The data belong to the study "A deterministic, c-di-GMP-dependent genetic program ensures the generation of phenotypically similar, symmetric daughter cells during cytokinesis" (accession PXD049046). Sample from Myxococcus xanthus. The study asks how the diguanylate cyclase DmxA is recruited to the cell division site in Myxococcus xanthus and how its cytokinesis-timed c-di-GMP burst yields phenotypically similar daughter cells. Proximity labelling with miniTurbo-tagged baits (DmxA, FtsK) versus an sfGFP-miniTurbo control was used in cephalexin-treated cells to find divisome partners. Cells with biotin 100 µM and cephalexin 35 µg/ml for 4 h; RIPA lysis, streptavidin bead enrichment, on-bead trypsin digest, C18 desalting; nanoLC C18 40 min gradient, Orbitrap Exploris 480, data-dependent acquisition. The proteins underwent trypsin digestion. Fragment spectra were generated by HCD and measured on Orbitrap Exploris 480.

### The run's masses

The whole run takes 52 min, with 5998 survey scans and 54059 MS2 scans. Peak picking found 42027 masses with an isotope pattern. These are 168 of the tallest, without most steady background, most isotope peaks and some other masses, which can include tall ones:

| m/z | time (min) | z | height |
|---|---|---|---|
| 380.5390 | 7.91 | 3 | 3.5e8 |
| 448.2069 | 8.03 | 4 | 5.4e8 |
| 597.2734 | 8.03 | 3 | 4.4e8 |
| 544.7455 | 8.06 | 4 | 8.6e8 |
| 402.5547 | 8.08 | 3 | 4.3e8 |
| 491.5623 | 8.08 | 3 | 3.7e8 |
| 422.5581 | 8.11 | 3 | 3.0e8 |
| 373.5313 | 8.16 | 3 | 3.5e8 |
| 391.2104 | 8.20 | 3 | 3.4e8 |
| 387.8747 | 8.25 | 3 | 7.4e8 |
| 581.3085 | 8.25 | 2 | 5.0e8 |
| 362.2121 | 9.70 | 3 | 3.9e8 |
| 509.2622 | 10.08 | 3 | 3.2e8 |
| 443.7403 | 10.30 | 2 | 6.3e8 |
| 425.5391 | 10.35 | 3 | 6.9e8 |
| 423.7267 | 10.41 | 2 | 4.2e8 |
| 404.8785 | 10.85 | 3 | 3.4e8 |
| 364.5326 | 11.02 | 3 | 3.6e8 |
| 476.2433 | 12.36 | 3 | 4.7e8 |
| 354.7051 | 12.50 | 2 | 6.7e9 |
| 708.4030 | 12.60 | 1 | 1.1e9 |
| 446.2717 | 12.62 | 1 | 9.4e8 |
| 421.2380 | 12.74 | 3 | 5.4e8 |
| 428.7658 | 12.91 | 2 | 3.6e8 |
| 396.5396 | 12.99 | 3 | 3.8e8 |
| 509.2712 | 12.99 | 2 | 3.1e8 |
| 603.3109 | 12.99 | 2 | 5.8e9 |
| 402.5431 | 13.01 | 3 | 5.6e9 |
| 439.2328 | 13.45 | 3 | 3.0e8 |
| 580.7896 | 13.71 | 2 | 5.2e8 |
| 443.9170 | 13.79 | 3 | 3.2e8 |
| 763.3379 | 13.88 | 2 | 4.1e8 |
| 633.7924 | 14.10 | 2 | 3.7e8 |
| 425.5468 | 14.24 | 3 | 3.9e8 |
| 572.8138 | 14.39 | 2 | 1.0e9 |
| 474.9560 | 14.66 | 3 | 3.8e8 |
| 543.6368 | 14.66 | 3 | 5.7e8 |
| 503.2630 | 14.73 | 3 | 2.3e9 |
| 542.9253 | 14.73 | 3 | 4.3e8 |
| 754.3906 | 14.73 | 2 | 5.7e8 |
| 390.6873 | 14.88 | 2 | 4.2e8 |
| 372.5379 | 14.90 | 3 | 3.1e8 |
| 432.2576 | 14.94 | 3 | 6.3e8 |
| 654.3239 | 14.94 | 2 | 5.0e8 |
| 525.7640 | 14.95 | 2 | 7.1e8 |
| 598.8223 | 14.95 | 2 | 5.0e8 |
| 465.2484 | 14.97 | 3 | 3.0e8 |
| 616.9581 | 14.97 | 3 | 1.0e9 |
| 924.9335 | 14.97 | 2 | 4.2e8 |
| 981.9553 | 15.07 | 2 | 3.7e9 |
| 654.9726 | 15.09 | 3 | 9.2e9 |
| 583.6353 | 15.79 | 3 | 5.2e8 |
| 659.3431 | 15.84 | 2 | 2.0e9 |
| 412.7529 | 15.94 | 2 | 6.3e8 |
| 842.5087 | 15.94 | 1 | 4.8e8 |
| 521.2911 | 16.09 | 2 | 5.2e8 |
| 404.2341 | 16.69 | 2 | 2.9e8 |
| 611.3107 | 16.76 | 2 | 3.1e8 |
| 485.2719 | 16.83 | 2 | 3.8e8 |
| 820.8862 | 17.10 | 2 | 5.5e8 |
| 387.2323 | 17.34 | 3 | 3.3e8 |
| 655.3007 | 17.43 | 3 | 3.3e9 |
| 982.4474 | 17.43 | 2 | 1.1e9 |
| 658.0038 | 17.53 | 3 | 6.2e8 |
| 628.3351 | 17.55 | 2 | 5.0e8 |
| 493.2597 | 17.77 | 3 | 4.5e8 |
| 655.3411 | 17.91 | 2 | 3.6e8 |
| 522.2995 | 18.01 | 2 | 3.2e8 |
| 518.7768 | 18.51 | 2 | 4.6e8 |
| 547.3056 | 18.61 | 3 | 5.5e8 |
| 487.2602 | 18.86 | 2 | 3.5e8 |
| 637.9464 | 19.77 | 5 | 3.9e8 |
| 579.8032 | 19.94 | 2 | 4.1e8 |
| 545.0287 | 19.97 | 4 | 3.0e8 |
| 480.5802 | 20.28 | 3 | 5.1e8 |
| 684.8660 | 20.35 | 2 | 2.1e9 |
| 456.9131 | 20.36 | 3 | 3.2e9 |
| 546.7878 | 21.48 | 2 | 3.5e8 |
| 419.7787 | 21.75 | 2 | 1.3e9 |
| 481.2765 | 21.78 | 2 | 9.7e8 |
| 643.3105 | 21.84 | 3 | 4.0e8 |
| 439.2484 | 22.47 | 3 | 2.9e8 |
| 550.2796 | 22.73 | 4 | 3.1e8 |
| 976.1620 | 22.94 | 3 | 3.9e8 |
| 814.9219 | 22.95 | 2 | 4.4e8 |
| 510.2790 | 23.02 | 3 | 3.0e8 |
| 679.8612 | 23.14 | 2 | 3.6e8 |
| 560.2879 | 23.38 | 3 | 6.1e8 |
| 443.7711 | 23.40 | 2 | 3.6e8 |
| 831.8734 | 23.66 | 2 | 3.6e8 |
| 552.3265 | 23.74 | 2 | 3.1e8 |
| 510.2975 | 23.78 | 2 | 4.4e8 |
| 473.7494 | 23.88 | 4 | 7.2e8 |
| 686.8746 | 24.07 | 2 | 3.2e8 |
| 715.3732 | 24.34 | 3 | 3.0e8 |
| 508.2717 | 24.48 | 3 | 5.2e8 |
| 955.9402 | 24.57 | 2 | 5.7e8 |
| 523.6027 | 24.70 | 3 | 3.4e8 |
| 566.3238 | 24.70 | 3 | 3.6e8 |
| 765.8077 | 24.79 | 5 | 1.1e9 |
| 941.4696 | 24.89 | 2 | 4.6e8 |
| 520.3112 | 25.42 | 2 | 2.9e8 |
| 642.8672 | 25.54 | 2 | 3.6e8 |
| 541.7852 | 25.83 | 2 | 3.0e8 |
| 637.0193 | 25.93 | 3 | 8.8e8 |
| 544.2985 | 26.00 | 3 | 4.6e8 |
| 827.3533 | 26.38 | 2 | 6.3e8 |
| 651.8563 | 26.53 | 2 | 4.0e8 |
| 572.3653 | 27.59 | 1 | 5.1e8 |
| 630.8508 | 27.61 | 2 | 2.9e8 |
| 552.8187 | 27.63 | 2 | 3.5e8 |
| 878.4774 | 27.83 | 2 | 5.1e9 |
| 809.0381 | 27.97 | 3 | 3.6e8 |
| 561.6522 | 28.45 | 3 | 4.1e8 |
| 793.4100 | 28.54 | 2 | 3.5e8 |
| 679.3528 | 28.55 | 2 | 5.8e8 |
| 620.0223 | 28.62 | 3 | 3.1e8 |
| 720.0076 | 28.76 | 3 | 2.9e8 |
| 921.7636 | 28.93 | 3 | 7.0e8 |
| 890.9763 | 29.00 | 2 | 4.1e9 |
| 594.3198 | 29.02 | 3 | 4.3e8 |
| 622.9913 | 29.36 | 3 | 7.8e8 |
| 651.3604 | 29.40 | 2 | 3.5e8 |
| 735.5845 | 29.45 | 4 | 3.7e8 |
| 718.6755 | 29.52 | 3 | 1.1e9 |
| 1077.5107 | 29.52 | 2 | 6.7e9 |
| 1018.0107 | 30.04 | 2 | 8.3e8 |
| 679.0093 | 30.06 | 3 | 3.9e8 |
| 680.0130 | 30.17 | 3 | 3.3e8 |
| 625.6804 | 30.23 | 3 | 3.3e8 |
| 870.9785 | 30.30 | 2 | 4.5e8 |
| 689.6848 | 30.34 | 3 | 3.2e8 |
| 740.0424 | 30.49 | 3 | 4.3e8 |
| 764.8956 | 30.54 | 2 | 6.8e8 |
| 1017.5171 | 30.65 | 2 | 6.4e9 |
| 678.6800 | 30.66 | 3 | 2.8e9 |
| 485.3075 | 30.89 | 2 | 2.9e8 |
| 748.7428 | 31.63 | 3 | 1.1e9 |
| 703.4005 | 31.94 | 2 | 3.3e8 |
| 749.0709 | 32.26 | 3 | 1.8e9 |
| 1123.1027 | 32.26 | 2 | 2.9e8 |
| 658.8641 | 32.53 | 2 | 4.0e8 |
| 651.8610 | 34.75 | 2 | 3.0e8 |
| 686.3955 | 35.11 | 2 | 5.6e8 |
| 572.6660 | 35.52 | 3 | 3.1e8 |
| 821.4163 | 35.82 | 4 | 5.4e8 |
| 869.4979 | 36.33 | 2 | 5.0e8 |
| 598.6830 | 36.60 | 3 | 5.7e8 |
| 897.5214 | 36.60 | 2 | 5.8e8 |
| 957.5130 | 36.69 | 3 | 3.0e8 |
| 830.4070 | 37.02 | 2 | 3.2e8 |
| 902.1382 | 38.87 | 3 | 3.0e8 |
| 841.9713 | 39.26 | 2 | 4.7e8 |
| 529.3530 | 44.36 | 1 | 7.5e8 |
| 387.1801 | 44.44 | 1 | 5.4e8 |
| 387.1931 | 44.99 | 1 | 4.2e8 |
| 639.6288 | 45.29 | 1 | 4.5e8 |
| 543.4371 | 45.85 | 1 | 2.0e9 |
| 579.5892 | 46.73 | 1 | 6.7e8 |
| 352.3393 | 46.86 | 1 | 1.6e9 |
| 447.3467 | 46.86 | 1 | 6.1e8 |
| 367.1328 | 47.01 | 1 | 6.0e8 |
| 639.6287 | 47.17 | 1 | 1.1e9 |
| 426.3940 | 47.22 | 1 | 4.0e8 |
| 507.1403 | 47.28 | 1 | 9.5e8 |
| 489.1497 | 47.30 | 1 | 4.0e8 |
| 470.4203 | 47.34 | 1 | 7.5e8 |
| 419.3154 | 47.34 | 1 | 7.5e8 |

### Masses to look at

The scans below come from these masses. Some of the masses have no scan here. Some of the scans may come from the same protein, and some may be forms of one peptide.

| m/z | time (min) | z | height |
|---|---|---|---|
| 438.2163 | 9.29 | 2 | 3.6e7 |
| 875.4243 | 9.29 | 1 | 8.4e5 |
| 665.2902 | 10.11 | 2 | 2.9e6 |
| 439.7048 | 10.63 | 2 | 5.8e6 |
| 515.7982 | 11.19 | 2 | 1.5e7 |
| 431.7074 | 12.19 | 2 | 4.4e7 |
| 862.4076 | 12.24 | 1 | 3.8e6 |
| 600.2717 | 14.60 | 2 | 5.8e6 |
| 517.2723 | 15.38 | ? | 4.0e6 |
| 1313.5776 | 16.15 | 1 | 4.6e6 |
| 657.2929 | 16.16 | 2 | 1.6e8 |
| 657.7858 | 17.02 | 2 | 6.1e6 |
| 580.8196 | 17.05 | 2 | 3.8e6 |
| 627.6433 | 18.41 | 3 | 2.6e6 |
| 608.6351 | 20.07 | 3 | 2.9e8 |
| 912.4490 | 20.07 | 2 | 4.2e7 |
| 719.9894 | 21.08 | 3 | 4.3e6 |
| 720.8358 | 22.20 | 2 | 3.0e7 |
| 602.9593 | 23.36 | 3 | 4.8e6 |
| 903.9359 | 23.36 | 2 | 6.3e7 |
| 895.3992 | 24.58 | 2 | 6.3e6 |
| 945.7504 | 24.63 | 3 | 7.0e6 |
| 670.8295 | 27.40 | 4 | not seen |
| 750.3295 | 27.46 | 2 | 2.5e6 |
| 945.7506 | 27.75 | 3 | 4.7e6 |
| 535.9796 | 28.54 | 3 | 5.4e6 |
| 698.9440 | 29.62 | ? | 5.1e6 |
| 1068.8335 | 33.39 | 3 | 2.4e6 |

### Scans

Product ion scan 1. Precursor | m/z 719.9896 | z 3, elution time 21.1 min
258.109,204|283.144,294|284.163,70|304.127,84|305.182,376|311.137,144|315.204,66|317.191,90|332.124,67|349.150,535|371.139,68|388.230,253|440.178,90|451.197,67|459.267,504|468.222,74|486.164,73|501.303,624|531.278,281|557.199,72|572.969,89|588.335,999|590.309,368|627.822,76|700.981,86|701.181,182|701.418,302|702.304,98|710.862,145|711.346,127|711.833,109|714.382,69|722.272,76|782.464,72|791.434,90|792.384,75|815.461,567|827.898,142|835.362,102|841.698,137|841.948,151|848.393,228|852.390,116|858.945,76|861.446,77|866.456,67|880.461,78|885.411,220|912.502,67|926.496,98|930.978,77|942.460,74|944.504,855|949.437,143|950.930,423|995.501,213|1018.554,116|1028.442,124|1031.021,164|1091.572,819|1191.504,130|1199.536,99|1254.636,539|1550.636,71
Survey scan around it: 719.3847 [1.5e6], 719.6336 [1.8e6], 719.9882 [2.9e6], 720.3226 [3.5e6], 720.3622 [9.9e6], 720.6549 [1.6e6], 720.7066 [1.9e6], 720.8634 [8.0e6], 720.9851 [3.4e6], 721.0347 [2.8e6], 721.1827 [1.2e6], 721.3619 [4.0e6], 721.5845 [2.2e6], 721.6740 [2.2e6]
Ions assigned: y3 +AAR 317.191 | y4 +A 388.230 | y5 +A 459.267 | y6 +M 590.309 | y8 +EE 848.393 | y9 +T 949.437 | y11 +SY 1199.536 | y14^2 +LRN(+0.98) 792.384 | y15^2 +A 827.898 | y16^2 +D 885.411 | y17^2 +M 950.930 | b2 +EQ 258.109 | b3-18 371.139 | b4-18 486.164 | b5-18 557.199 | b9-18 1028.442 | b10-18 1191.504 | b13-18 1550.636
Ranked matches: {"EQMDALRN(+0.98)SYTEEMAAAAR": 0.95}
From: 2-oxoisovalerate dehydrogenase subunit alpha (MXAN_4564, Q1D3P1)

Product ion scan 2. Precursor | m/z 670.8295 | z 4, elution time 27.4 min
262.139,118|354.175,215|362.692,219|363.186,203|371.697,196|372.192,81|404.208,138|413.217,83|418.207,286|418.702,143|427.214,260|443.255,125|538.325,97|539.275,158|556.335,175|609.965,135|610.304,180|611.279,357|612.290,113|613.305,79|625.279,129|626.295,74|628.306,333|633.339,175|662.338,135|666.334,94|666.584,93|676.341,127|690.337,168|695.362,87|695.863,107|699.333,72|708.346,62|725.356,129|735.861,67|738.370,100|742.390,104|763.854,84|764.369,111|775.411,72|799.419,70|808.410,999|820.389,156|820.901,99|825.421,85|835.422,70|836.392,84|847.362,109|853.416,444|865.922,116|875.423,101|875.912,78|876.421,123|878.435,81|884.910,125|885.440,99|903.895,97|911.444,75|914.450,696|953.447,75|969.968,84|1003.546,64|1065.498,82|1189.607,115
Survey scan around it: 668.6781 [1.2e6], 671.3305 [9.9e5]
Ions assigned: y2 +DK 262.139 | y5 +YAE 625.279 | y6 +I 738.370 | y7 +H 875.423 | y9 +WK 1189.607 | y11^2 +SI 695.362 | y13^2 +PE 808.410 | y13^3 539.275 | y14^2 +D 865.922 | y15^2 +P 914.450 | y15^3 609.965 | b5 628.306 | b6 +P 725.356 | b6^2 363.186 | b7 +Q 853.416 | b7^2 427.214 | b9 +PD 1065.498 | y16-17^2 969.968 | b5-17 611.279 | b6-18^2 354.175 | b7-17 836.392 | b7-18^2 418.207 | b7-17^2 418.702 | a7 825.421 | precursor-18^4 666.334 | precursor-17^4 666.584 | y15^3+i 610.304 | y11^2+i 695.863
Ranked matches: {"QVRDEPQPDPESIWKHIYAEDK": 0.99}
From: 2-oxoisovalerate dehydrogenase subunit alpha (MXAN_4564, Q1D3P1)

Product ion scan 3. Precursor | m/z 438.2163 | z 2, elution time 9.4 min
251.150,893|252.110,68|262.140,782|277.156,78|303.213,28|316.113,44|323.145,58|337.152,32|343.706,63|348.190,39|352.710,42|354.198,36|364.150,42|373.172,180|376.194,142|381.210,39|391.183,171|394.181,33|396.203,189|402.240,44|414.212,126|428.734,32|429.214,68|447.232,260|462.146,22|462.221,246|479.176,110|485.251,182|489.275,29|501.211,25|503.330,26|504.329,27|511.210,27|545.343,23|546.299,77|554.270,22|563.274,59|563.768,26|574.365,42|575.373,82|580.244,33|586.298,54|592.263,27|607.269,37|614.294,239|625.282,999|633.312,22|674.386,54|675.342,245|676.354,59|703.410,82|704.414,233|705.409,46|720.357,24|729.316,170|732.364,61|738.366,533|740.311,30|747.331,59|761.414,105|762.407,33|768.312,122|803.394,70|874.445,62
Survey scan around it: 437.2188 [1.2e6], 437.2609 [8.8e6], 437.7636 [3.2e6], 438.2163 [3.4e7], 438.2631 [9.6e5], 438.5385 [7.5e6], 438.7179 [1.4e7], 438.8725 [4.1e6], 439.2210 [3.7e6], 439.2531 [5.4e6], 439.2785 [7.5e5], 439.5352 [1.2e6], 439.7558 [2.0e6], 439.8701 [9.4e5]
Against scan 2, this peptide measures about 1804.87 Da lighter. Recurring here: that scan's y2, y5 and y6.
Ions assigned: y2 +DK 262.140 | y3 +E 391.183 | y4 +A 462.221 | y5 +Y 625.282 | y6 +I 738.366 | b2 +HI 251.150 | b3 +Y 414.212 | b4 +A 485.251 | b5 +E 614.294 | b6 +D 729.316 | y3-18 373.172 | y5-18 607.269 | y6-18 720.357 | b3-18 396.203 | a5 586.298 | precursor-18^2 429.214 | internal IY 277.156 | internal AED 316.113 | internal IYA 348.190 | internal YAE 364.150 | internal YAED 479.176
Ranked matches: {"HIYAEDK": 0.99}
From: 2-oxoisovalerate dehydrogenase subunit alpha (MXAN_4564, Q1D3P1)

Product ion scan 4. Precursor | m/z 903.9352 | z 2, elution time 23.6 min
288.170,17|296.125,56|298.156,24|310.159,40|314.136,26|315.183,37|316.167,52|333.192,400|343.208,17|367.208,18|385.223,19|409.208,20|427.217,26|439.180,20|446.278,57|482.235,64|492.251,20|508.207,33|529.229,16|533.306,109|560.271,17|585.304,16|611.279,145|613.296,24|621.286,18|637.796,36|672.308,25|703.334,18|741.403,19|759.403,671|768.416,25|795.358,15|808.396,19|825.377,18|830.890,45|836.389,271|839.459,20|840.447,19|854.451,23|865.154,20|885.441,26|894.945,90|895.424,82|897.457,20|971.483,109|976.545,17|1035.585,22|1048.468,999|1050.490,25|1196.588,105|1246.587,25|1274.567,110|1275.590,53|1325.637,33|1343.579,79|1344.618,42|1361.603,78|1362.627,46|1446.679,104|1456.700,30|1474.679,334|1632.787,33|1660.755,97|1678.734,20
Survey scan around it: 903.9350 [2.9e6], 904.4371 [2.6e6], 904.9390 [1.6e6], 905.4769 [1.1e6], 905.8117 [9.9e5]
Ions assigned: y2 +WK 333.192 | y3 +I 446.278 | y4 +S 533.306 | y6 +PE 759.403 | y8 +PD 971.483 | y10 +PQ 1196.588 | y11 +E 1325.637 | b3 +(-17.03)-QVR 367.208 | b4 +D 482.235 | b5 +E 611.279 | b7 +PQ 836.389 | b9 +PD 1048.468 | b11 +PE 1274.567 | b12 +S 1361.603 | b13 +I 1474.679 | b14 +W 1660.755 | b14^2 830.890 | y2-18 315.183 | y2-17 316.167 | b12-18 1343.579 | a7 808.396 | a13 1446.679 | precursor-17^2 895.424 | internal PES-18 296.125 | internal PES 314.136 | internal PESI 427.217 | internal PDPE 439.180 | internal PESIW 613.296
Ranked matches: {"(-17.03)-QVRDEPQPDPESIWK": 0.99}
From: 2-oxoisovalerate dehydrogenase subunit alpha (MXAN_4564, Q1D3P1)

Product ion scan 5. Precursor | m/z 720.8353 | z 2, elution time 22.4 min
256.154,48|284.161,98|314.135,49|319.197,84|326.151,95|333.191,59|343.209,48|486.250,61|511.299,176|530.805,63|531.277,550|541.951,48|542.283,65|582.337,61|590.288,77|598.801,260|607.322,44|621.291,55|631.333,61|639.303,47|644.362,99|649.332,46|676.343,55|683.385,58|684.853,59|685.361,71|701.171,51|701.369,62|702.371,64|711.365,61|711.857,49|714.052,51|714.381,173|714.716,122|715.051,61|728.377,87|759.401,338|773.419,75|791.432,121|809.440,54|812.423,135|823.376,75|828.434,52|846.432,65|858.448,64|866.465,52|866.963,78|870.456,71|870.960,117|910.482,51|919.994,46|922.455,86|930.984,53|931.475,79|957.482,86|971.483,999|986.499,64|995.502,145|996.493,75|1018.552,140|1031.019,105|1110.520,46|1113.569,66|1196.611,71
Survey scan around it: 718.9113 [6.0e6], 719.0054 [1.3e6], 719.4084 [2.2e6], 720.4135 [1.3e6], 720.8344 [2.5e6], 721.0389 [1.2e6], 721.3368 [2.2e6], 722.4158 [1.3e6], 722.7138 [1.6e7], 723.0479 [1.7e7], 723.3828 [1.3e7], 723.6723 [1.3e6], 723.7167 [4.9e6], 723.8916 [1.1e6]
Relative to scan 4, the neutral mass is about 366.20 Da lighter. The peaks in common include that scan's y2, y6, y8 and y10.
Ions assigned: y2 +WK 333.191 | y6 759.401 | y8 +PD 971.483 | y8^2 486.250 | y10 +PQ 1196.611 | y10^2 598.801 | y10-17^2 590.288 | a3 314.135 | internal PDPESI 639.303
Ranked matches: {"DEPQPDPESIWK": 0.90}
From: 2-oxoisovalerate dehydrogenase subunit alpha (MXAN_4564, Q1D3P1)

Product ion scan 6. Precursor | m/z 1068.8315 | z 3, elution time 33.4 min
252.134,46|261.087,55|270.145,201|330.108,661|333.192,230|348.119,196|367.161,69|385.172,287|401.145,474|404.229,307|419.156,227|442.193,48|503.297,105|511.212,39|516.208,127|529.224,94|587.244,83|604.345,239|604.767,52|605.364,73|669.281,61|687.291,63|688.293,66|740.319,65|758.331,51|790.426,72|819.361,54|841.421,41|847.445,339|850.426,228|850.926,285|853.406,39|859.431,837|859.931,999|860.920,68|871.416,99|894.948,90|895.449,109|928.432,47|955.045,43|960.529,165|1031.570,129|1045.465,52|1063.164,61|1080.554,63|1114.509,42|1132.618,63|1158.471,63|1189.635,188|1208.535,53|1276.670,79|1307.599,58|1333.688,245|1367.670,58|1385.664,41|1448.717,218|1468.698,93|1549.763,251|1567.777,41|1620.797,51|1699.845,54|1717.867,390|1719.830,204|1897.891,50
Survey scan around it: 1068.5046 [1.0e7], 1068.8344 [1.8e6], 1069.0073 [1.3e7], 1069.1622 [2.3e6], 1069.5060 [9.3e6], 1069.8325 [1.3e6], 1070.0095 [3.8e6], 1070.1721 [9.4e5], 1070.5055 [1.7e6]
Ions assigned: y9 1080.554 | y12 +DC(+57.02)L 1468.698 | y13 +V 1567.777 | y16 +SNE 1897.891 | b11 1045.465 | b12 +Y 1208.535 | b12^2 604.767 | b13 +V 1307.599 | b16^2 +SNE 819.361 | y7-17 847.445 | y13-18 1549.763 | precursor-17^3 1063.164
Ranked matches: {"LYGHSSASGANYVSNEVDC(+57.02)LTDFEAKLEK": 0.60}
From: 2-oxoisovalerate dehydrogenase subunit alpha (MXAN_4564, Q1D3P1), if the peptide is right

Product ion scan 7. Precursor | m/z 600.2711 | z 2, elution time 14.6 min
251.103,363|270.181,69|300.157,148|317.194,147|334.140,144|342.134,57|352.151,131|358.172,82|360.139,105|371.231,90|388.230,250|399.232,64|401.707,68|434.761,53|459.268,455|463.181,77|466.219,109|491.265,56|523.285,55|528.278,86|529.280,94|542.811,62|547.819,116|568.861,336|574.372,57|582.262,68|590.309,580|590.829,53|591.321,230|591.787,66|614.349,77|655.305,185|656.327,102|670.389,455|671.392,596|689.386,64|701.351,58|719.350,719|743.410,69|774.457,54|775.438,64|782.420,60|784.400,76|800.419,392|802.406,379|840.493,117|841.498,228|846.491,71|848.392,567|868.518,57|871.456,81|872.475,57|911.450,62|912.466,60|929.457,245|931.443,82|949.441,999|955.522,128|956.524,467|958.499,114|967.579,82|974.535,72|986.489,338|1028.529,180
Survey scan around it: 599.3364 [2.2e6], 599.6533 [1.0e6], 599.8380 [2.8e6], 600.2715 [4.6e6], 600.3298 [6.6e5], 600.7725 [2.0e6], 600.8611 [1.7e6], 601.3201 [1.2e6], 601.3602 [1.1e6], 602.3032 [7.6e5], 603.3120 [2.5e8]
Against scan 1, this peptide measures about 958.42 Da lighter. Shared peaks include that scan's y3, y4, y5, y6, y8 and y9.
Ions assigned: y3 +AAR 317.194 | y4 +A 388.230 | y5 +A 459.268 | y6 +M 590.309 | y7 +E 719.350 | y8 +E 848.392 | y9 +T 949.441 | b2 +SY 251.103 | b3 +T 352.151 | y9-18^2 466.219 | b3-18 334.140 | b4-18 463.181 | internal TEE 360.139
Ranked matches: {"SYTEEMAAAAR": 0.99}
From: 2-oxoisovalerate dehydrogenase subunit alpha (MXAN_4564, Q1D3P1)

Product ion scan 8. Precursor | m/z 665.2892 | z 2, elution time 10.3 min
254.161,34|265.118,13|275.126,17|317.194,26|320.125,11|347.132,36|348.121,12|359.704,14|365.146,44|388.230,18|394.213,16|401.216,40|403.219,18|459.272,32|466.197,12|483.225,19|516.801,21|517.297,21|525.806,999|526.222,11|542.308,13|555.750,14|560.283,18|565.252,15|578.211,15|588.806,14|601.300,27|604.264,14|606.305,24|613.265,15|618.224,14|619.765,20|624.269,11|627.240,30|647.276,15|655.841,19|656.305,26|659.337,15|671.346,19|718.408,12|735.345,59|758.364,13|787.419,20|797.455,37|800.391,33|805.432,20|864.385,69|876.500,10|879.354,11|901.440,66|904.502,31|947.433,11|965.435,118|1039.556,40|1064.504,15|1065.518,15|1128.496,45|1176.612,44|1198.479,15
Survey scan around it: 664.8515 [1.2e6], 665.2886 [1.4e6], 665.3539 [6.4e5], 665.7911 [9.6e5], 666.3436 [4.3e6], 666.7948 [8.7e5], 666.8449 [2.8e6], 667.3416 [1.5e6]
Relative to scan 7, the neutral mass is about 130.04 Da heavier. Shared peaks include scan 7's y3, y4 and y5.
Ions assigned: y3 +AAR 317.194 | y4 +A 388.230 | y5 +A 459.272 | y6 +M(+15.99) 606.305 | y7 +E 735.345 | y8 +E 864.385 | y9 +T 965.435 | y9^2 483.225 | y10 +Y 1128.496 | b3 +NSY 365.146 | b4 +T 466.197 | y6-64 542.308 | y7-64 671.346 | y8-64 800.391 | y9-64 901.440 | y9-18 947.433 | y10-64 1064.504 | y10-18^2 555.750 | b3-18 347.132 | b3-17 348.121 | b5-17 578.211
Ranked matches: {"NSYTEEM(+15.99)AAAAR": 0.99}
From: 2-oxoisovalerate dehydrogenase subunit alpha (MXAN_4564, Q1D3P1)

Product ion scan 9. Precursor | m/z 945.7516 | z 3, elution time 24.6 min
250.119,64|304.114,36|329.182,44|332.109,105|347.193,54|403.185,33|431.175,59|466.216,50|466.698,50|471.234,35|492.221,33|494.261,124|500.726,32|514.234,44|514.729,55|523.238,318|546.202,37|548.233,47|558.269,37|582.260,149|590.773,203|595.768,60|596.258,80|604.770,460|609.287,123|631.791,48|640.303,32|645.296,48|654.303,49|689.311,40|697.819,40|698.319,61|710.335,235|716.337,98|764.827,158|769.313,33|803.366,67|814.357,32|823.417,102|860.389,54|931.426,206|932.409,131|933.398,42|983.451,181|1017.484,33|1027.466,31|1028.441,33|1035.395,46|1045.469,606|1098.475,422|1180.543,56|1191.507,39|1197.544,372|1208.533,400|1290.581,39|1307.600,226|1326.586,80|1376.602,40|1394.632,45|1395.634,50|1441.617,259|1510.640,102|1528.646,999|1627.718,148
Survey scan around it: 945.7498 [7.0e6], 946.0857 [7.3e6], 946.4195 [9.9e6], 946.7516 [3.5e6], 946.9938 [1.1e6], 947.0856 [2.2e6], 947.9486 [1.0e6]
Ions assigned: y3 +EAK 347.193 | y4 +F 494.261 | y5 +D 609.287 | y6 +T 710.335 | y7 +L 823.417 | y8 +C(+57.02) 983.451 | y9 +D 1098.475 | y10 +V 1197.544 | y11 +E 1326.586 | y12 +N(+0.98) 1441.617 | y13 +S 1528.646 | y13^2 764.827 | y14 +V 1627.718 | y14^2 814.357 | b4 471.234 | b5 +S 558.269 | b6 +S 645.296 | b7 +A 716.337 | b8 +S 803.366 | b9 +G 860.389 | b10 +A 931.426 | b10^2 466.216 | b11 +N 1045.469 | b11^2 523.238 | b12 +Y 1208.533 | b12^2 604.770 | b13 +V 1307.600 | b13^2 654.303 | b14 +S 1394.632 | b14^2 697.819 | y3-18 329.182 | y13-18 1510.640 | b7-18 698.319 | b11-18 1027.466 | b11-17 1028.441 | b11-18^2 514.234 | b11-17^2 514.729 | b12-17 1191.507 | b12-18^2 595.768 | b12-17^2 596.258 | b13-17 1290.581 | b14-17^2 689.311 | a12 1180.543 | internal SN(+0.98)E 332.109 | internal VSN(+0.98)E 431.175 | b14+i 1395.634
Ranked matches: {"LYGHSSASGANYVSN(+0.98)EVDC(+57.02)LTDFEAK": 0.99}
From: 2-oxoisovalerate dehydrogenase subunit alpha (MXAN_4564, Q1D3P1)

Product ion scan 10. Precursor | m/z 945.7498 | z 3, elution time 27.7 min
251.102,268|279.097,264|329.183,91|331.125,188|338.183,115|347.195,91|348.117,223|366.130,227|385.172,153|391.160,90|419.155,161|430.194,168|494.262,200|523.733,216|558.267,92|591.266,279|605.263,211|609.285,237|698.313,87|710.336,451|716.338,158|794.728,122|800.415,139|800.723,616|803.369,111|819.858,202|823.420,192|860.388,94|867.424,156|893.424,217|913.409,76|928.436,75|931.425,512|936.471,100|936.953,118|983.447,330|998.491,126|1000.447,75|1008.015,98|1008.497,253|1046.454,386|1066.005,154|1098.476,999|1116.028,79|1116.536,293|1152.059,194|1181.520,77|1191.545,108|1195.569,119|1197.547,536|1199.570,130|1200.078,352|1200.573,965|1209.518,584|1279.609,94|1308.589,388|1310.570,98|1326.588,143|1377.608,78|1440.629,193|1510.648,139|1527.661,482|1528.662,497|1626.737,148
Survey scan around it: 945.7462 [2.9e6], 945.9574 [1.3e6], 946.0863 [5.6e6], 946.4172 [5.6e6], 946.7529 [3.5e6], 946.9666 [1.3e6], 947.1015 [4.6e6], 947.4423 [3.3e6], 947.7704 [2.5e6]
Same precursor as scan 9, but 3 min later. A modification may sit on another residue here, which would move the fragments between the two sites. The peaks in common include scan 9's y4, y5, y6, y7, y8, y9, y10 and y11.
Ions assigned: y3 +EAK 347.195 | y4 +F 494.262 | y5 +D 609.285 | y6 +T 710.336 | y7 +L 823.420 | y8 +C(+57.02) 983.447 | y9 +D 1098.476 | y10 +V 1197.547 | y11 +E 1326.588 | y12 +N 1440.629 | y13 +S 1527.661 | y14 +V 1626.737 | b5 558.267 | b7 +SA 716.338 | b8 +S 803.369 | b9 +G 860.388 | b10 +A 931.425 | b11 +N(+0.98) 1046.454 | b11^2 523.733 | b12 +Y 1209.518 | b12^2 605.263 | b13 +V 1308.589 | b14^2 +S 698.313 | b16^2 +NE 819.858 | y3-18 329.183 | y13-17 1510.648 | b10-18 913.409 | b14-18 1377.608 | a12 1181.520 | internal N(+0.98)Y-28 251.102 | internal N(+0.98)Y 279.097 | internal SNE 331.125 | internal VSNE 430.194 | y13+i 1528.662
Ranked matches: {"LYGHSSASGAN(+0.98)YVSNEVDC(+57.02)LTDFEAK": 0.99}
From: 2-oxoisovalerate dehydrogenase subunit alpha (MXAN_4564, Q1D3P1)

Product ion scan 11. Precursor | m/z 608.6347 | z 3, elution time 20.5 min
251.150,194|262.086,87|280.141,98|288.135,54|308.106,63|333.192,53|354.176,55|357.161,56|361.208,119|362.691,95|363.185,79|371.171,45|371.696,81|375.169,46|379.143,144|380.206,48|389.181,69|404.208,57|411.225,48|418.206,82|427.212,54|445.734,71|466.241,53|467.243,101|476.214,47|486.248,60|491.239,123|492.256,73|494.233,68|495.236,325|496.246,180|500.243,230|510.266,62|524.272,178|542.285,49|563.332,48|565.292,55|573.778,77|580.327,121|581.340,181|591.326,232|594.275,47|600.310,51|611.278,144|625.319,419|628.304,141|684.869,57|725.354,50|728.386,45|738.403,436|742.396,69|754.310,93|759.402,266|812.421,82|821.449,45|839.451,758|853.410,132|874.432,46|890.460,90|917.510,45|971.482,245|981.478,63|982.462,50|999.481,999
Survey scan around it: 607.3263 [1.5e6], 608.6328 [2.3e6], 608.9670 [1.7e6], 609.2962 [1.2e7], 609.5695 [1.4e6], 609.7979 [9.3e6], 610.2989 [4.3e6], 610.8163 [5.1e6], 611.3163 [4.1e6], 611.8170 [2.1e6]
Relative to scan 4, this peptide measures about 17.03 Da heavier. Recurring here: that scan's y2, y6 and y8. Moved by the same mass: scan 4's b5 to 628.304, b7 to 853.410.
Ions assigned: y2 +WK 333.192 | y6 759.402 | y6^2 380.206 | y7 +D 874.432 | y8 +P 971.482 | y8^2 486.248 | b5 628.304 | b6 +P 725.354 | b6^2 363.185 | b7 +Q 853.410 | b7^2 427.212 | y6-17^2 371.696 | b5-17 611.278 | b6-18^2 354.176 | b7-18^2 418.206 | a5 600.310
Ranked matches: {"QVRDEPQPDPESIWK": 0.90}
From: 2-oxoisovalerate dehydrogenase subunit alpha (MXAN_4564, Q1D3P1)
Likely interfering peptide: AFC(+57.02)TLTYDVK (2+), giving y3 361.208 | b3 379.143 | y4 524.272 | y5 625.319 | y6 738.403 | y7 839.451 | y8 999.481

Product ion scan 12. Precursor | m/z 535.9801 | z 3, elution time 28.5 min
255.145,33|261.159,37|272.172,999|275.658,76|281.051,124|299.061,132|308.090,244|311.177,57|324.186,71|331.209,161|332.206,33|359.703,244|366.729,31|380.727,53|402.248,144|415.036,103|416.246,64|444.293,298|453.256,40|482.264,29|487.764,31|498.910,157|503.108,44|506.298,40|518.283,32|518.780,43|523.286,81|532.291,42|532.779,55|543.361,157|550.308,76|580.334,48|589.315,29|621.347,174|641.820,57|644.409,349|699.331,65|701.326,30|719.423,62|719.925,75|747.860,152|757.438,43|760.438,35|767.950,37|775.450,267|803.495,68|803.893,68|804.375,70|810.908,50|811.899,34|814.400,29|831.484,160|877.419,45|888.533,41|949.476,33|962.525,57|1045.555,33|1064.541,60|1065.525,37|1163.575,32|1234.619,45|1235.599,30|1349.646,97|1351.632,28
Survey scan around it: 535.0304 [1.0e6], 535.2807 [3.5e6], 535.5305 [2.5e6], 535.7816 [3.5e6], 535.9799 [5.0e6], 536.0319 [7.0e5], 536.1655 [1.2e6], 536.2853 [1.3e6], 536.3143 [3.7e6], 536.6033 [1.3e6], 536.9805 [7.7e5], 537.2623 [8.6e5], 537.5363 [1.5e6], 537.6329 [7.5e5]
Ions assigned: y3 +GVR 331.209 | y4 +L 444.293 | y5 +V 543.361 | y6 +T 644.409 | y7 +M 775.450 | y8 +I 888.533 | y13^2 719.423 | y14^2 +P 767.950 | b4 453.256 | b5 +P 550.308 | b5^2 275.658 | b6 +A 621.347 | b6^2 311.177 | b7^2 +P 359.703 | b8 +I 831.484 | b8^2 416.246 | b9 +M 962.525 | b10^2 +T 532.291 | y7-18 757.438 | b10-18 1045.555 | b10-18^2 523.286 | y13^2+i 719.925
Ranked matches: {"APQRPAPIMTVLGVR": 0.99}
From: Iron-sulfur cluster-binding protein, Rieske family (MXAN_6489, Q1CYB2)

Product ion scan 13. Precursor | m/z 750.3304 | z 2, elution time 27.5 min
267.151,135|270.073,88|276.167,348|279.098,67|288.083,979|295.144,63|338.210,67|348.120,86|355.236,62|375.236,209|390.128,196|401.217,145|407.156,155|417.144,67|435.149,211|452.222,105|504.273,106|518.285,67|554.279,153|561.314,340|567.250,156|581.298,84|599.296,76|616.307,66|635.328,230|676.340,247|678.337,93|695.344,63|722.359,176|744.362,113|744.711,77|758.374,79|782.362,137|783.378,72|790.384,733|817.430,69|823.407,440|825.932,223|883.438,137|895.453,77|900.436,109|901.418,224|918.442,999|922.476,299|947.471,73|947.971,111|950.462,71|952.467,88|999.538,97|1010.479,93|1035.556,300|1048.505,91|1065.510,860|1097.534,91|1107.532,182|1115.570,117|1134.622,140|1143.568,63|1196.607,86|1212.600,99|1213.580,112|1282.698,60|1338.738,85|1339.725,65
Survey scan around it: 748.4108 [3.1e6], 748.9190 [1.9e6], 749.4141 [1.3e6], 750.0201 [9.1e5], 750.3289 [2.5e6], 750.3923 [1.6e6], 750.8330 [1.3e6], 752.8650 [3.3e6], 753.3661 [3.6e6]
Ions assigned: y2 +TR 276.167 | y3 +V 375.236 | y4 +W 561.314 | y5 +D 676.340 | y6 +N 790.384 | y7 +Q 918.442 | y8 +F 1065.510 | b3 +DGD 288.083 | b4 +F 435.149 | y7-18 900.436 | y7-17 901.418 | b3-18 270.073 | b4-18 417.144 | a4 407.156 | internal FF-28 267.151 | internal FF 295.144
Ranked matches: {"DGDFFQNDWVTR": 0.99}
From: Iron-sulfur cluster-binding protein, Rieske family (MXAN_6489, Q1CYB2)
Likely interfering peptide: QLLEDPNTGFVLVTSPHPER (3+), giving b3 355.236 | y3 401.217 | y5 635.328 | y6 722.359 | y7 823.407 | y8 922.476 | y9 1035.556 | y10 1134.622

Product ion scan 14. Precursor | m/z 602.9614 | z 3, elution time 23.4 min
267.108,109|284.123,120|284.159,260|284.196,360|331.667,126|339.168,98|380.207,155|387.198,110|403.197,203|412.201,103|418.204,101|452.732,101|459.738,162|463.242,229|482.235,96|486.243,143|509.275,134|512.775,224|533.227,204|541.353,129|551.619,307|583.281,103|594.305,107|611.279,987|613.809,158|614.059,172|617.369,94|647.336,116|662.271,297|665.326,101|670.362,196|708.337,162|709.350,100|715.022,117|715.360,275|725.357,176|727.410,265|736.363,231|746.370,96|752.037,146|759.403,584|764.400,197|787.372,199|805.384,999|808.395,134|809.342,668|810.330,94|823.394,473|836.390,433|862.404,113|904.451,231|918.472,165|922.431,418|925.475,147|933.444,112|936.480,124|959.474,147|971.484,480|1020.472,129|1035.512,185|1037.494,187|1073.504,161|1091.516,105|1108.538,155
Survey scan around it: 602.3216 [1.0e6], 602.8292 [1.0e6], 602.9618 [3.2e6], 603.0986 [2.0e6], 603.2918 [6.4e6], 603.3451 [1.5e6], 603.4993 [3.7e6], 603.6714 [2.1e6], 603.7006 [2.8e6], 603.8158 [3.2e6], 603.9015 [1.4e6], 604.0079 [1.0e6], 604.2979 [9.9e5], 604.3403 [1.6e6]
The same neutral mass as scan 4, in a different charge state and at about the same time. The peaks in common include that scan's b4, b5, b7, y6 and y8.
Ions assigned: y6 759.403 | y6^2 380.207 | y8 +PD 971.484 | y8^2 486.243 | b4 482.235 | b5 +E 611.279 | b6 +P 708.337 | b7 +Q 836.390 | b8 +P 933.444 | a5 583.281 | a7 808.395
Ranked matches: {"(-17.03)-QVRDEPQPDPESIWK": 0.90}
From: 2-oxoisovalerate dehydrogenase subunit alpha (MXAN_4564, Q1D3P1)

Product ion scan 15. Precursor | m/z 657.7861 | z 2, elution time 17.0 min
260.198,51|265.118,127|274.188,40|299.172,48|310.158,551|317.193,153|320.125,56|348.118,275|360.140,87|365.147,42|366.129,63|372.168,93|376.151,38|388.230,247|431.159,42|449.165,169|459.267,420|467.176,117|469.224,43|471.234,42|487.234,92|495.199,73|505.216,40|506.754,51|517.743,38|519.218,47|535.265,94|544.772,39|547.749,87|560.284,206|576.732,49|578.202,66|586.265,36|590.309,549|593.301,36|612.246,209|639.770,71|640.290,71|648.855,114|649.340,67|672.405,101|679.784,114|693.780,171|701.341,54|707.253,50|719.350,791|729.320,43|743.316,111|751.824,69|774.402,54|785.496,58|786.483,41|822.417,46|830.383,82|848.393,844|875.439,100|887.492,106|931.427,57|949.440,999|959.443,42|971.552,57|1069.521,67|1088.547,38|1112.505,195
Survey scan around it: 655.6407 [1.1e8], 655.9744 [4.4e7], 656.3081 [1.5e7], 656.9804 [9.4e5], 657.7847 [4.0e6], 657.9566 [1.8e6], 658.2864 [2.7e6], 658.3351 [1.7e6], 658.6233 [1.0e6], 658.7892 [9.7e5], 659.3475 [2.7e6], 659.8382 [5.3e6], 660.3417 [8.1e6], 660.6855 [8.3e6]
Against scan 1, this peptide measures about 843.39 Da lighter. The peaks in common include that scan's y3, y4, y5, y6, y8 and y9.
Ions assigned: y3 +AAR 317.193 | y4 +A 388.230 | y5 +A 459.267 | y6 +M 590.309 | y7 +E 719.350 | y8 +E 848.393 | y9 +T 949.440 | y10 +Y 1112.505 | b3 +N(+0.98)SY 366.129 | b4 +T 467.176 | y7-18 701.341 | y8-18 830.383 | y9-18 931.427 | y10-18^2 547.749 | b3-18 348.118 | b4-18 449.165 | b6-18 707.253 | internal YT 265.118 | internal TEE 360.140
Ranked matches: {"N(+0.98)SYTEEMAAAAR": 0.98}
From: 2-oxoisovalerate dehydrogenase subunit alpha (MXAN_4564, Q1D3P1)

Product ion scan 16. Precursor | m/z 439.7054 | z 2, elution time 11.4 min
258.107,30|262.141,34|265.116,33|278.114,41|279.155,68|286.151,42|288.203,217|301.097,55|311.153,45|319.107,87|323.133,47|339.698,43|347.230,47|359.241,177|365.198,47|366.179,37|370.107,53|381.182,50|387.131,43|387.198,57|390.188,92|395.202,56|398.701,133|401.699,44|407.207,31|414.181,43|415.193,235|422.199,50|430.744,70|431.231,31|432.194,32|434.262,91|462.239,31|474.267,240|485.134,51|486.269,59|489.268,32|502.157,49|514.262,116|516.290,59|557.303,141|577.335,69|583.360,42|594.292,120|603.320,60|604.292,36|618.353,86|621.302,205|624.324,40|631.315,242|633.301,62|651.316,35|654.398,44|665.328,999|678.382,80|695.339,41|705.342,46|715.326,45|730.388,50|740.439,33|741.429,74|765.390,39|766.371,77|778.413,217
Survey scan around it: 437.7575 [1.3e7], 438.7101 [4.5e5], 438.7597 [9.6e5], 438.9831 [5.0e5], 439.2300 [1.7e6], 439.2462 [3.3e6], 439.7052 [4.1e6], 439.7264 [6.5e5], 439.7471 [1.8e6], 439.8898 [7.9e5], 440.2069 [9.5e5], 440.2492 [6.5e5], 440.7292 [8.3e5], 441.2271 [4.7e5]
Ions assigned: y2 +LR 288.203 | y3 +A 359.241 | y4 +D 474.267 | y5 +M(+15.99) 621.302 | y5^2 311.153 | b2 +EQ 258.107 | y5-64 557.303 | y5-64^2 279.155 | y6-18^2 366.179 | b3-18 387.131 | b4-18 502.157
Ranked matches: {"EQM(+15.99)DALR": 0.98}
From: 2-oxoisovalerate dehydrogenase subunit alpha (MXAN_4564, Q1D3P1)
Likely interfering peptide: REEVPTDNLDK (3+), giving y2 262.141 | b2 286.151 | b3 415.193 | y4 489.268 | b4 514.262 | y5 604.292 | y6 705.342

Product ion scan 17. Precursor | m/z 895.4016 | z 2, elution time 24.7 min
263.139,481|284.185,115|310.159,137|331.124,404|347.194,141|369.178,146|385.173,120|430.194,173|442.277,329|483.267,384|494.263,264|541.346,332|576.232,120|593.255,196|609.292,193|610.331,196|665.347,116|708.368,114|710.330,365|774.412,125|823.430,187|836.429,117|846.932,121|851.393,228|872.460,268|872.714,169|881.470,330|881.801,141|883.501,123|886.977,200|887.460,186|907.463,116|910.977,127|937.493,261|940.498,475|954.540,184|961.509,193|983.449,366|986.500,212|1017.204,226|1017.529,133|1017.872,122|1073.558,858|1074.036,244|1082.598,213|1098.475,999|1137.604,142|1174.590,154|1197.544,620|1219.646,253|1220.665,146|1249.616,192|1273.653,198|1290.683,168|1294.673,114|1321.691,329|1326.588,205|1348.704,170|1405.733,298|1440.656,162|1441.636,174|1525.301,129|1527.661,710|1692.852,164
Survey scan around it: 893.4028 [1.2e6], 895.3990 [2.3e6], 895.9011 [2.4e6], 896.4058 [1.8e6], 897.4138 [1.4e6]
Against scan 10, the neutral mass is about 1045.44 Da lighter. Shared peaks include scan 10's y5, y6, y7, y8, y9, y10, y11 and y13.
Ions assigned: y3 +EAK 347.194 | y4 +F 494.263 | y5 +D 609.292 | y6 +T 710.330 | y7 +L 823.430 | y8 +C(+57.02) 983.449 | y9 +D 1098.475 | y10 +V 1197.544 | y11 +E 1326.588 | y13 +SN 1527.661 | b2 +YV 263.139 | b5 +SNE 593.255 | b5-17 576.232 | internal SNE 331.124 | internal VSNE 430.194
Ranked matches: {"YVSNEVDC(+57.02)LTDFEAK": 0.99}
From: 2-oxoisovalerate dehydrogenase subunit alpha (MXAN_4564, Q1D3P1)

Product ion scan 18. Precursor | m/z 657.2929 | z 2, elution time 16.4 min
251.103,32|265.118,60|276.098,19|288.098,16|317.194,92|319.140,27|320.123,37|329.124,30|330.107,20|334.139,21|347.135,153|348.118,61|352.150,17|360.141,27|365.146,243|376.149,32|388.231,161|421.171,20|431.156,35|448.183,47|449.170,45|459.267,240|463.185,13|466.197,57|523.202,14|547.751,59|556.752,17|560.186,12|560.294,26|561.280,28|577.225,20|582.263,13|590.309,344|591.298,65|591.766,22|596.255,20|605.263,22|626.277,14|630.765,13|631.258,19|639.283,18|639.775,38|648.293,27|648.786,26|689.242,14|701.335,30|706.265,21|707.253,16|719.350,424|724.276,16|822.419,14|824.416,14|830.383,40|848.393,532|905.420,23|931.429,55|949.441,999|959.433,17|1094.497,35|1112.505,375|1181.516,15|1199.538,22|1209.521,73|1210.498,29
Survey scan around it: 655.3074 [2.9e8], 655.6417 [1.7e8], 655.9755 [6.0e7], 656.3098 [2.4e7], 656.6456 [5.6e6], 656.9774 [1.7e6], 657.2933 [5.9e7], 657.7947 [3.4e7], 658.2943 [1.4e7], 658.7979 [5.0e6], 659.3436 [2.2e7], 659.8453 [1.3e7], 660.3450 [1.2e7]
Against scan 15, the neutral mass is about 0.99 Da lighter. Shared peaks include scan 15's y3, y4, y5, y6, y7, y8, y9 and y10. Shifted by that mass: scan 15's b3 to 365.146, b4 to 466.197.
Ions assigned: y3 +AAR 317.194 | y4 +A 388.231 | y5 +A 459.267 | y6 +M 590.309 | y7 +E 719.350 | y8 +E 848.393 | y9 +T 949.441 | y10 +Y 1112.505 | y10^2 556.752 | y11 +S 1199.538 | b3 +NSY 365.146 | b4 +T 466.197 | b6 +EE 724.276 | y7-18 701.335 | y8-18 830.383 | y9-18 931.429 | y10-18 1094.497 | y10-18^2 547.751 | y11-18 1181.516 | b3-18 347.135 | b3-17 348.118 | b4-18 448.183 | b4-17 449.170 | b5-18 577.225 | b6-18 706.265 | b6-17 707.253 | precursor-18^2 648.293 | precursor-17^2 648.786 | internal SY 251.103 | internal YT 265.118 | internal SYT-18 334.139 | internal SYT 352.150 | internal TEE 360.141 | internal YTEE 523.202
Ranked matches: {"NSYTEEMAAAAR": 0.99}
From: 2-oxoisovalerate dehydrogenase subunit alpha (MXAN_4564, Q1D3P1)

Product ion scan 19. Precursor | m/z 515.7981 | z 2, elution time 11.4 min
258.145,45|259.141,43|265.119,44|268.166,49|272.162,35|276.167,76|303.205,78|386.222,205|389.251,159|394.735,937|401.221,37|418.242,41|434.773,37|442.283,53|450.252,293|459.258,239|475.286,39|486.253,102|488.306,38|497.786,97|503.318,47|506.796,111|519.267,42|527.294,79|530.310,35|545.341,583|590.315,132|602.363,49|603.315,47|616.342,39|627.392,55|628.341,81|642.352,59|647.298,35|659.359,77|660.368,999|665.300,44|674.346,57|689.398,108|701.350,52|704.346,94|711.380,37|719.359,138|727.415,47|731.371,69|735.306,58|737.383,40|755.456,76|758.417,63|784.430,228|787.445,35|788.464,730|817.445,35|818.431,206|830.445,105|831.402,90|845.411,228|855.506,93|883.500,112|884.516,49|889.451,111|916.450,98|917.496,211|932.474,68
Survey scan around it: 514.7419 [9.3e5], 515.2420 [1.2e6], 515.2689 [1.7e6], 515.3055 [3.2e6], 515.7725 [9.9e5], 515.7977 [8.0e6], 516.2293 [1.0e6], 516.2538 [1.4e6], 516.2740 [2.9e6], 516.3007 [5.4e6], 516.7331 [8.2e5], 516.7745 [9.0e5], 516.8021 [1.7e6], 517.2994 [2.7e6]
Ions assigned: y2 +TR 276.167 | y3 +L 389.251 | y5 +GV 545.341 | y6 +D 660.368 | y7 +K 788.464 | y7^2 394.735 | y8^2 +E 459.258 | b4 486.253 | b6 +GV 642.352 | y2-17 259.141 | y7-17^2 386.222 | y8-18^2 450.252 | precursor-18^2 506.796 | internal EK 258.145
Ranked matches: {"LEKDGVLTR": 0.99}
From: 2-oxoisovalerate dehydrogenase subunit alpha (MXAN_4564, Q1D3P1)
Likely interfering peptide: RVVGDTVGVK (2+), giving y3 303.205 | y5 503.318 | b5 527.294 | b6 628.341 | b7 727.415 | b8 784.430 | b9 883.500

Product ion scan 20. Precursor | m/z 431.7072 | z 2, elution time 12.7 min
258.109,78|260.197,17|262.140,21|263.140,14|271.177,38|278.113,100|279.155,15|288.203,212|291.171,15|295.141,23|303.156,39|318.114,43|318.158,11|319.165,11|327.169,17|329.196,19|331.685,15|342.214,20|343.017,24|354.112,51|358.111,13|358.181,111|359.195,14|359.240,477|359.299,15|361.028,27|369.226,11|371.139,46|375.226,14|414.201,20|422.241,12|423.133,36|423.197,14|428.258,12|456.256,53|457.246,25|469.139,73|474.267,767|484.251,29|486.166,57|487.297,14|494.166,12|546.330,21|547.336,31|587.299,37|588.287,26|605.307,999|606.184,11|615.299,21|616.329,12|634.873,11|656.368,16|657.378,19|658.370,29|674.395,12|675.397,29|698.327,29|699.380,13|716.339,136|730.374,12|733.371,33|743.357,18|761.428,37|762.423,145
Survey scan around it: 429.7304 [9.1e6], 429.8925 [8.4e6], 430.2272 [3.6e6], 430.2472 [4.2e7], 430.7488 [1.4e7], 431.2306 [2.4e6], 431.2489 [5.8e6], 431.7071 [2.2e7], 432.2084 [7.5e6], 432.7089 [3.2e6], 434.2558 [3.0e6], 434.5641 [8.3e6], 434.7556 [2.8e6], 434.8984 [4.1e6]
Relative to scan 16, this peptide measures about 16.00 Da lighter. Shared peaks include scan 16's b2, y2, y3 and y4. Shifted by that mass, divided by the ion's charge: that scan's y5 to 605.307, y5^2 to 303.156.
Ions assigned: y2 +LR 288.203 | y3 +A 359.240 | y4 +D 474.267 | y5 +M 605.307 | y5^2 303.156 | y6 +Q 733.371 | b2 +EQ 258.109 | y2-17 271.177 | y3-17 342.214 | y4-18 456.256 | y4-17 457.246 | y5-18 587.299 | y5-17 588.287 | y6-17 716.339 | y6-18^2 358.181 | b3-18 371.139 | b4-18 486.166 | precursor-17^2 423.197 | internal MDA 318.114
Ranked matches: {"EQMDALR": 0.99}
From: 2-oxoisovalerate dehydrogenase subunit alpha (MXAN_4564, Q1D3P1)

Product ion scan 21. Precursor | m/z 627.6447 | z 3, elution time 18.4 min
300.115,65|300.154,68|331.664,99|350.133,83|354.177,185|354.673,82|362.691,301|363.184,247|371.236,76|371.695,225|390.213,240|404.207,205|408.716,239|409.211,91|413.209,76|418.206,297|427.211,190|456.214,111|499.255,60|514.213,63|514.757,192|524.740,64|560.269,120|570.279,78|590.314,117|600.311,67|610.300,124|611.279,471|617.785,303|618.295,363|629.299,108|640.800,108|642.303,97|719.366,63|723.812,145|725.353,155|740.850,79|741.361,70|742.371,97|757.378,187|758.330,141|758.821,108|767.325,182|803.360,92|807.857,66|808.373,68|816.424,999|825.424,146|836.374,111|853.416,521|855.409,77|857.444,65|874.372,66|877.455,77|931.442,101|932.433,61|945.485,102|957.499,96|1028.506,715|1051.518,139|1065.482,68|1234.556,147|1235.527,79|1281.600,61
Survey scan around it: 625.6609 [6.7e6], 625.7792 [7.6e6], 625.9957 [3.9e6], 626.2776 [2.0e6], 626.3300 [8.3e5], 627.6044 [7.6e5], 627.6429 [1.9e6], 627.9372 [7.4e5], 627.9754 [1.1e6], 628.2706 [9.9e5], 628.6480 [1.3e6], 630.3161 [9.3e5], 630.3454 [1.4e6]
Ions assigned: y2 +WK(+57.02) 390.213 | y5 +ESI 719.366 | y6 +P 816.424 | y6^2 408.716 | y7 +D 931.442 | y8 +P 1028.506 | y8^2 514.757 | b4 499.255 | b6 +EP 725.353 | b6^2 363.184 | b7 +Q 853.416 | b7^2 427.211 | b9 +PD 1065.482 | y9-17^2 570.279 | y10-18^2 618.295 | b5-18 610.300 | b5-17 611.279 | b6-18^2 354.177 | b6-17^2 354.673 | b7-17 836.374 | b7-18^2 418.206 | b9-17^2 524.740 | a7 825.424
Ranked matches: {"QVRDEPQPDPESIWK(+57.02)": 0.20, "QVRDEPQPDPE(+57.02)SIWK": 0.10}
Positional isomers that this scan does not fully resolve.
From: 2-oxoisovalerate dehydrogenase subunit alpha (MXAN_4564, Q1D3P1), if the peptide is right

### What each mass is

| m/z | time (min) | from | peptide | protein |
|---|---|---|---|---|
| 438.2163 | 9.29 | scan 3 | HIYAEDK | 2-oxoisovalerate dehydrogenase subunit alpha (Q1D3P1) |
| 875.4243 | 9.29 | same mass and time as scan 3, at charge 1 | HIYAEDK | 2-oxoisovalerate dehydrogenase subunit alpha (Q1D3P1) |
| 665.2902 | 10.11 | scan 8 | NSYTEEM(+15.99)AAAAR | 2-oxoisovalerate dehydrogenase subunit alpha (Q1D3P1) |
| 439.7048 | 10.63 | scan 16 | EQM(+15.99)DALR | 2-oxoisovalerate dehydrogenase subunit alpha (Q1D3P1) |
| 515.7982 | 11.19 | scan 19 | LEKDGVLTR | 2-oxoisovalerate dehydrogenase subunit alpha (Q1D3P1) |
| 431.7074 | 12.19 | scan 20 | EQMDALR | 2-oxoisovalerate dehydrogenase subunit alpha (Q1D3P1) |
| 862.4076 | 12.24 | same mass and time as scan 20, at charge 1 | EQMDALR | 2-oxoisovalerate dehydrogenase subunit alpha (Q1D3P1) |
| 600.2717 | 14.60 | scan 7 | SYTEEMAAAAR | 2-oxoisovalerate dehydrogenase subunit alpha (Q1D3P1) |
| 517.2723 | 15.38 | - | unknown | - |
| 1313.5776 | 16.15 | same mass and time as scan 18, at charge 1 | NSYTEEMAAAAR | 2-oxoisovalerate dehydrogenase subunit alpha (Q1D3P1) |
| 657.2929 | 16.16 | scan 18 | NSYTEEMAAAAR | 2-oxoisovalerate dehydrogenase subunit alpha (Q1D3P1) |
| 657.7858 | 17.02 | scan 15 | N(+0.98)SYTEEMAAAAR | 2-oxoisovalerate dehydrogenase subunit alpha (Q1D3P1) |
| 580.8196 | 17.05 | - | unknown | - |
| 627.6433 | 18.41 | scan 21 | QVRDEPQPDPESIWK(+57.02) (only a guess) | 2-oxoisovalerate dehydrogenase subunit alpha (Q1D3P1), if the peptide is right |
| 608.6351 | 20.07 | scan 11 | QVRDEPQPDPESIWK | 2-oxoisovalerate dehydrogenase subunit alpha (Q1D3P1) |
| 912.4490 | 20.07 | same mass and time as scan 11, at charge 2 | QVRDEPQPDPESIWK | 2-oxoisovalerate dehydrogenase subunit alpha (Q1D3P1) |
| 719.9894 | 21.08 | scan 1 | EQMDALRN(+0.98)SYTEEMAAAAR | 2-oxoisovalerate dehydrogenase subunit alpha (Q1D3P1) |
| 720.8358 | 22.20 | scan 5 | DEPQPDPESIWK | 2-oxoisovalerate dehydrogenase subunit alpha (Q1D3P1) |
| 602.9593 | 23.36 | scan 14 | (-17.03)-QVRDEPQPDPESIWK | 2-oxoisovalerate dehydrogenase subunit alpha (Q1D3P1) |
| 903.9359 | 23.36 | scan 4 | (-17.03)-QVRDEPQPDPESIWK | 2-oxoisovalerate dehydrogenase subunit alpha (Q1D3P1) |
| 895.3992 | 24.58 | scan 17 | YVSNEVDC(+57.02)LTDFEAK | 2-oxoisovalerate dehydrogenase subunit alpha (Q1D3P1) |
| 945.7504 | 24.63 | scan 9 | LYGHSSASGANYVSN(+0.98)EVDC(+57.02)LTDFEAK | 2-oxoisovalerate dehydrogenase subunit alpha (Q1D3P1) |
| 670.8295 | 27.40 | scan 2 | QVRDEPQPDPESIWKHIYAEDK | 2-oxoisovalerate dehydrogenase subunit alpha (Q1D3P1) |
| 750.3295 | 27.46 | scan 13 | DGDFFQNDWVTR | Iron-sulfur cluster-binding protein, Rieske family (Q1CYB2) |
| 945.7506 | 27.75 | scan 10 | LYGHSSASGAN(+0.98)YVSNEVDC(+57.02)LTDFEAK | 2-oxoisovalerate dehydrogenase subunit alpha (Q1D3P1) |
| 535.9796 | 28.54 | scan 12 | APQRPAPIMTVLGVR | Iron-sulfur cluster-binding protein, Rieske family (Q1CYB2) |
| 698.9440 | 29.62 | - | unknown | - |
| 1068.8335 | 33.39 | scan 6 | LYGHSSASGANYVSNEVDC(+57.02)LTDFEAKLEK (uncertain) | 2-oxoisovalerate dehydrogenase subunit alpha (Q1D3P1), if the peptide is right |

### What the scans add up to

- Scans 1, 2, 3, 4, 5, 7, 8, 9, 10, 11, 14, 15, 16, 17, 18, 19 and 20: 11 peptides of 2-oxoisovalerate dehydrogenase subunit alpha (MXAN_4564, Q1D3P1). These scans cover residues 261-336 of its 336 residues. Scans 6 and 21 may belong here too.
- Scans 12 and 13: 2 peptides of Iron-sulfur cluster-binding protein, Rieske family (MXAN_6489, Q1CYB2). These scans cover residues 190-216 of its 349 residues.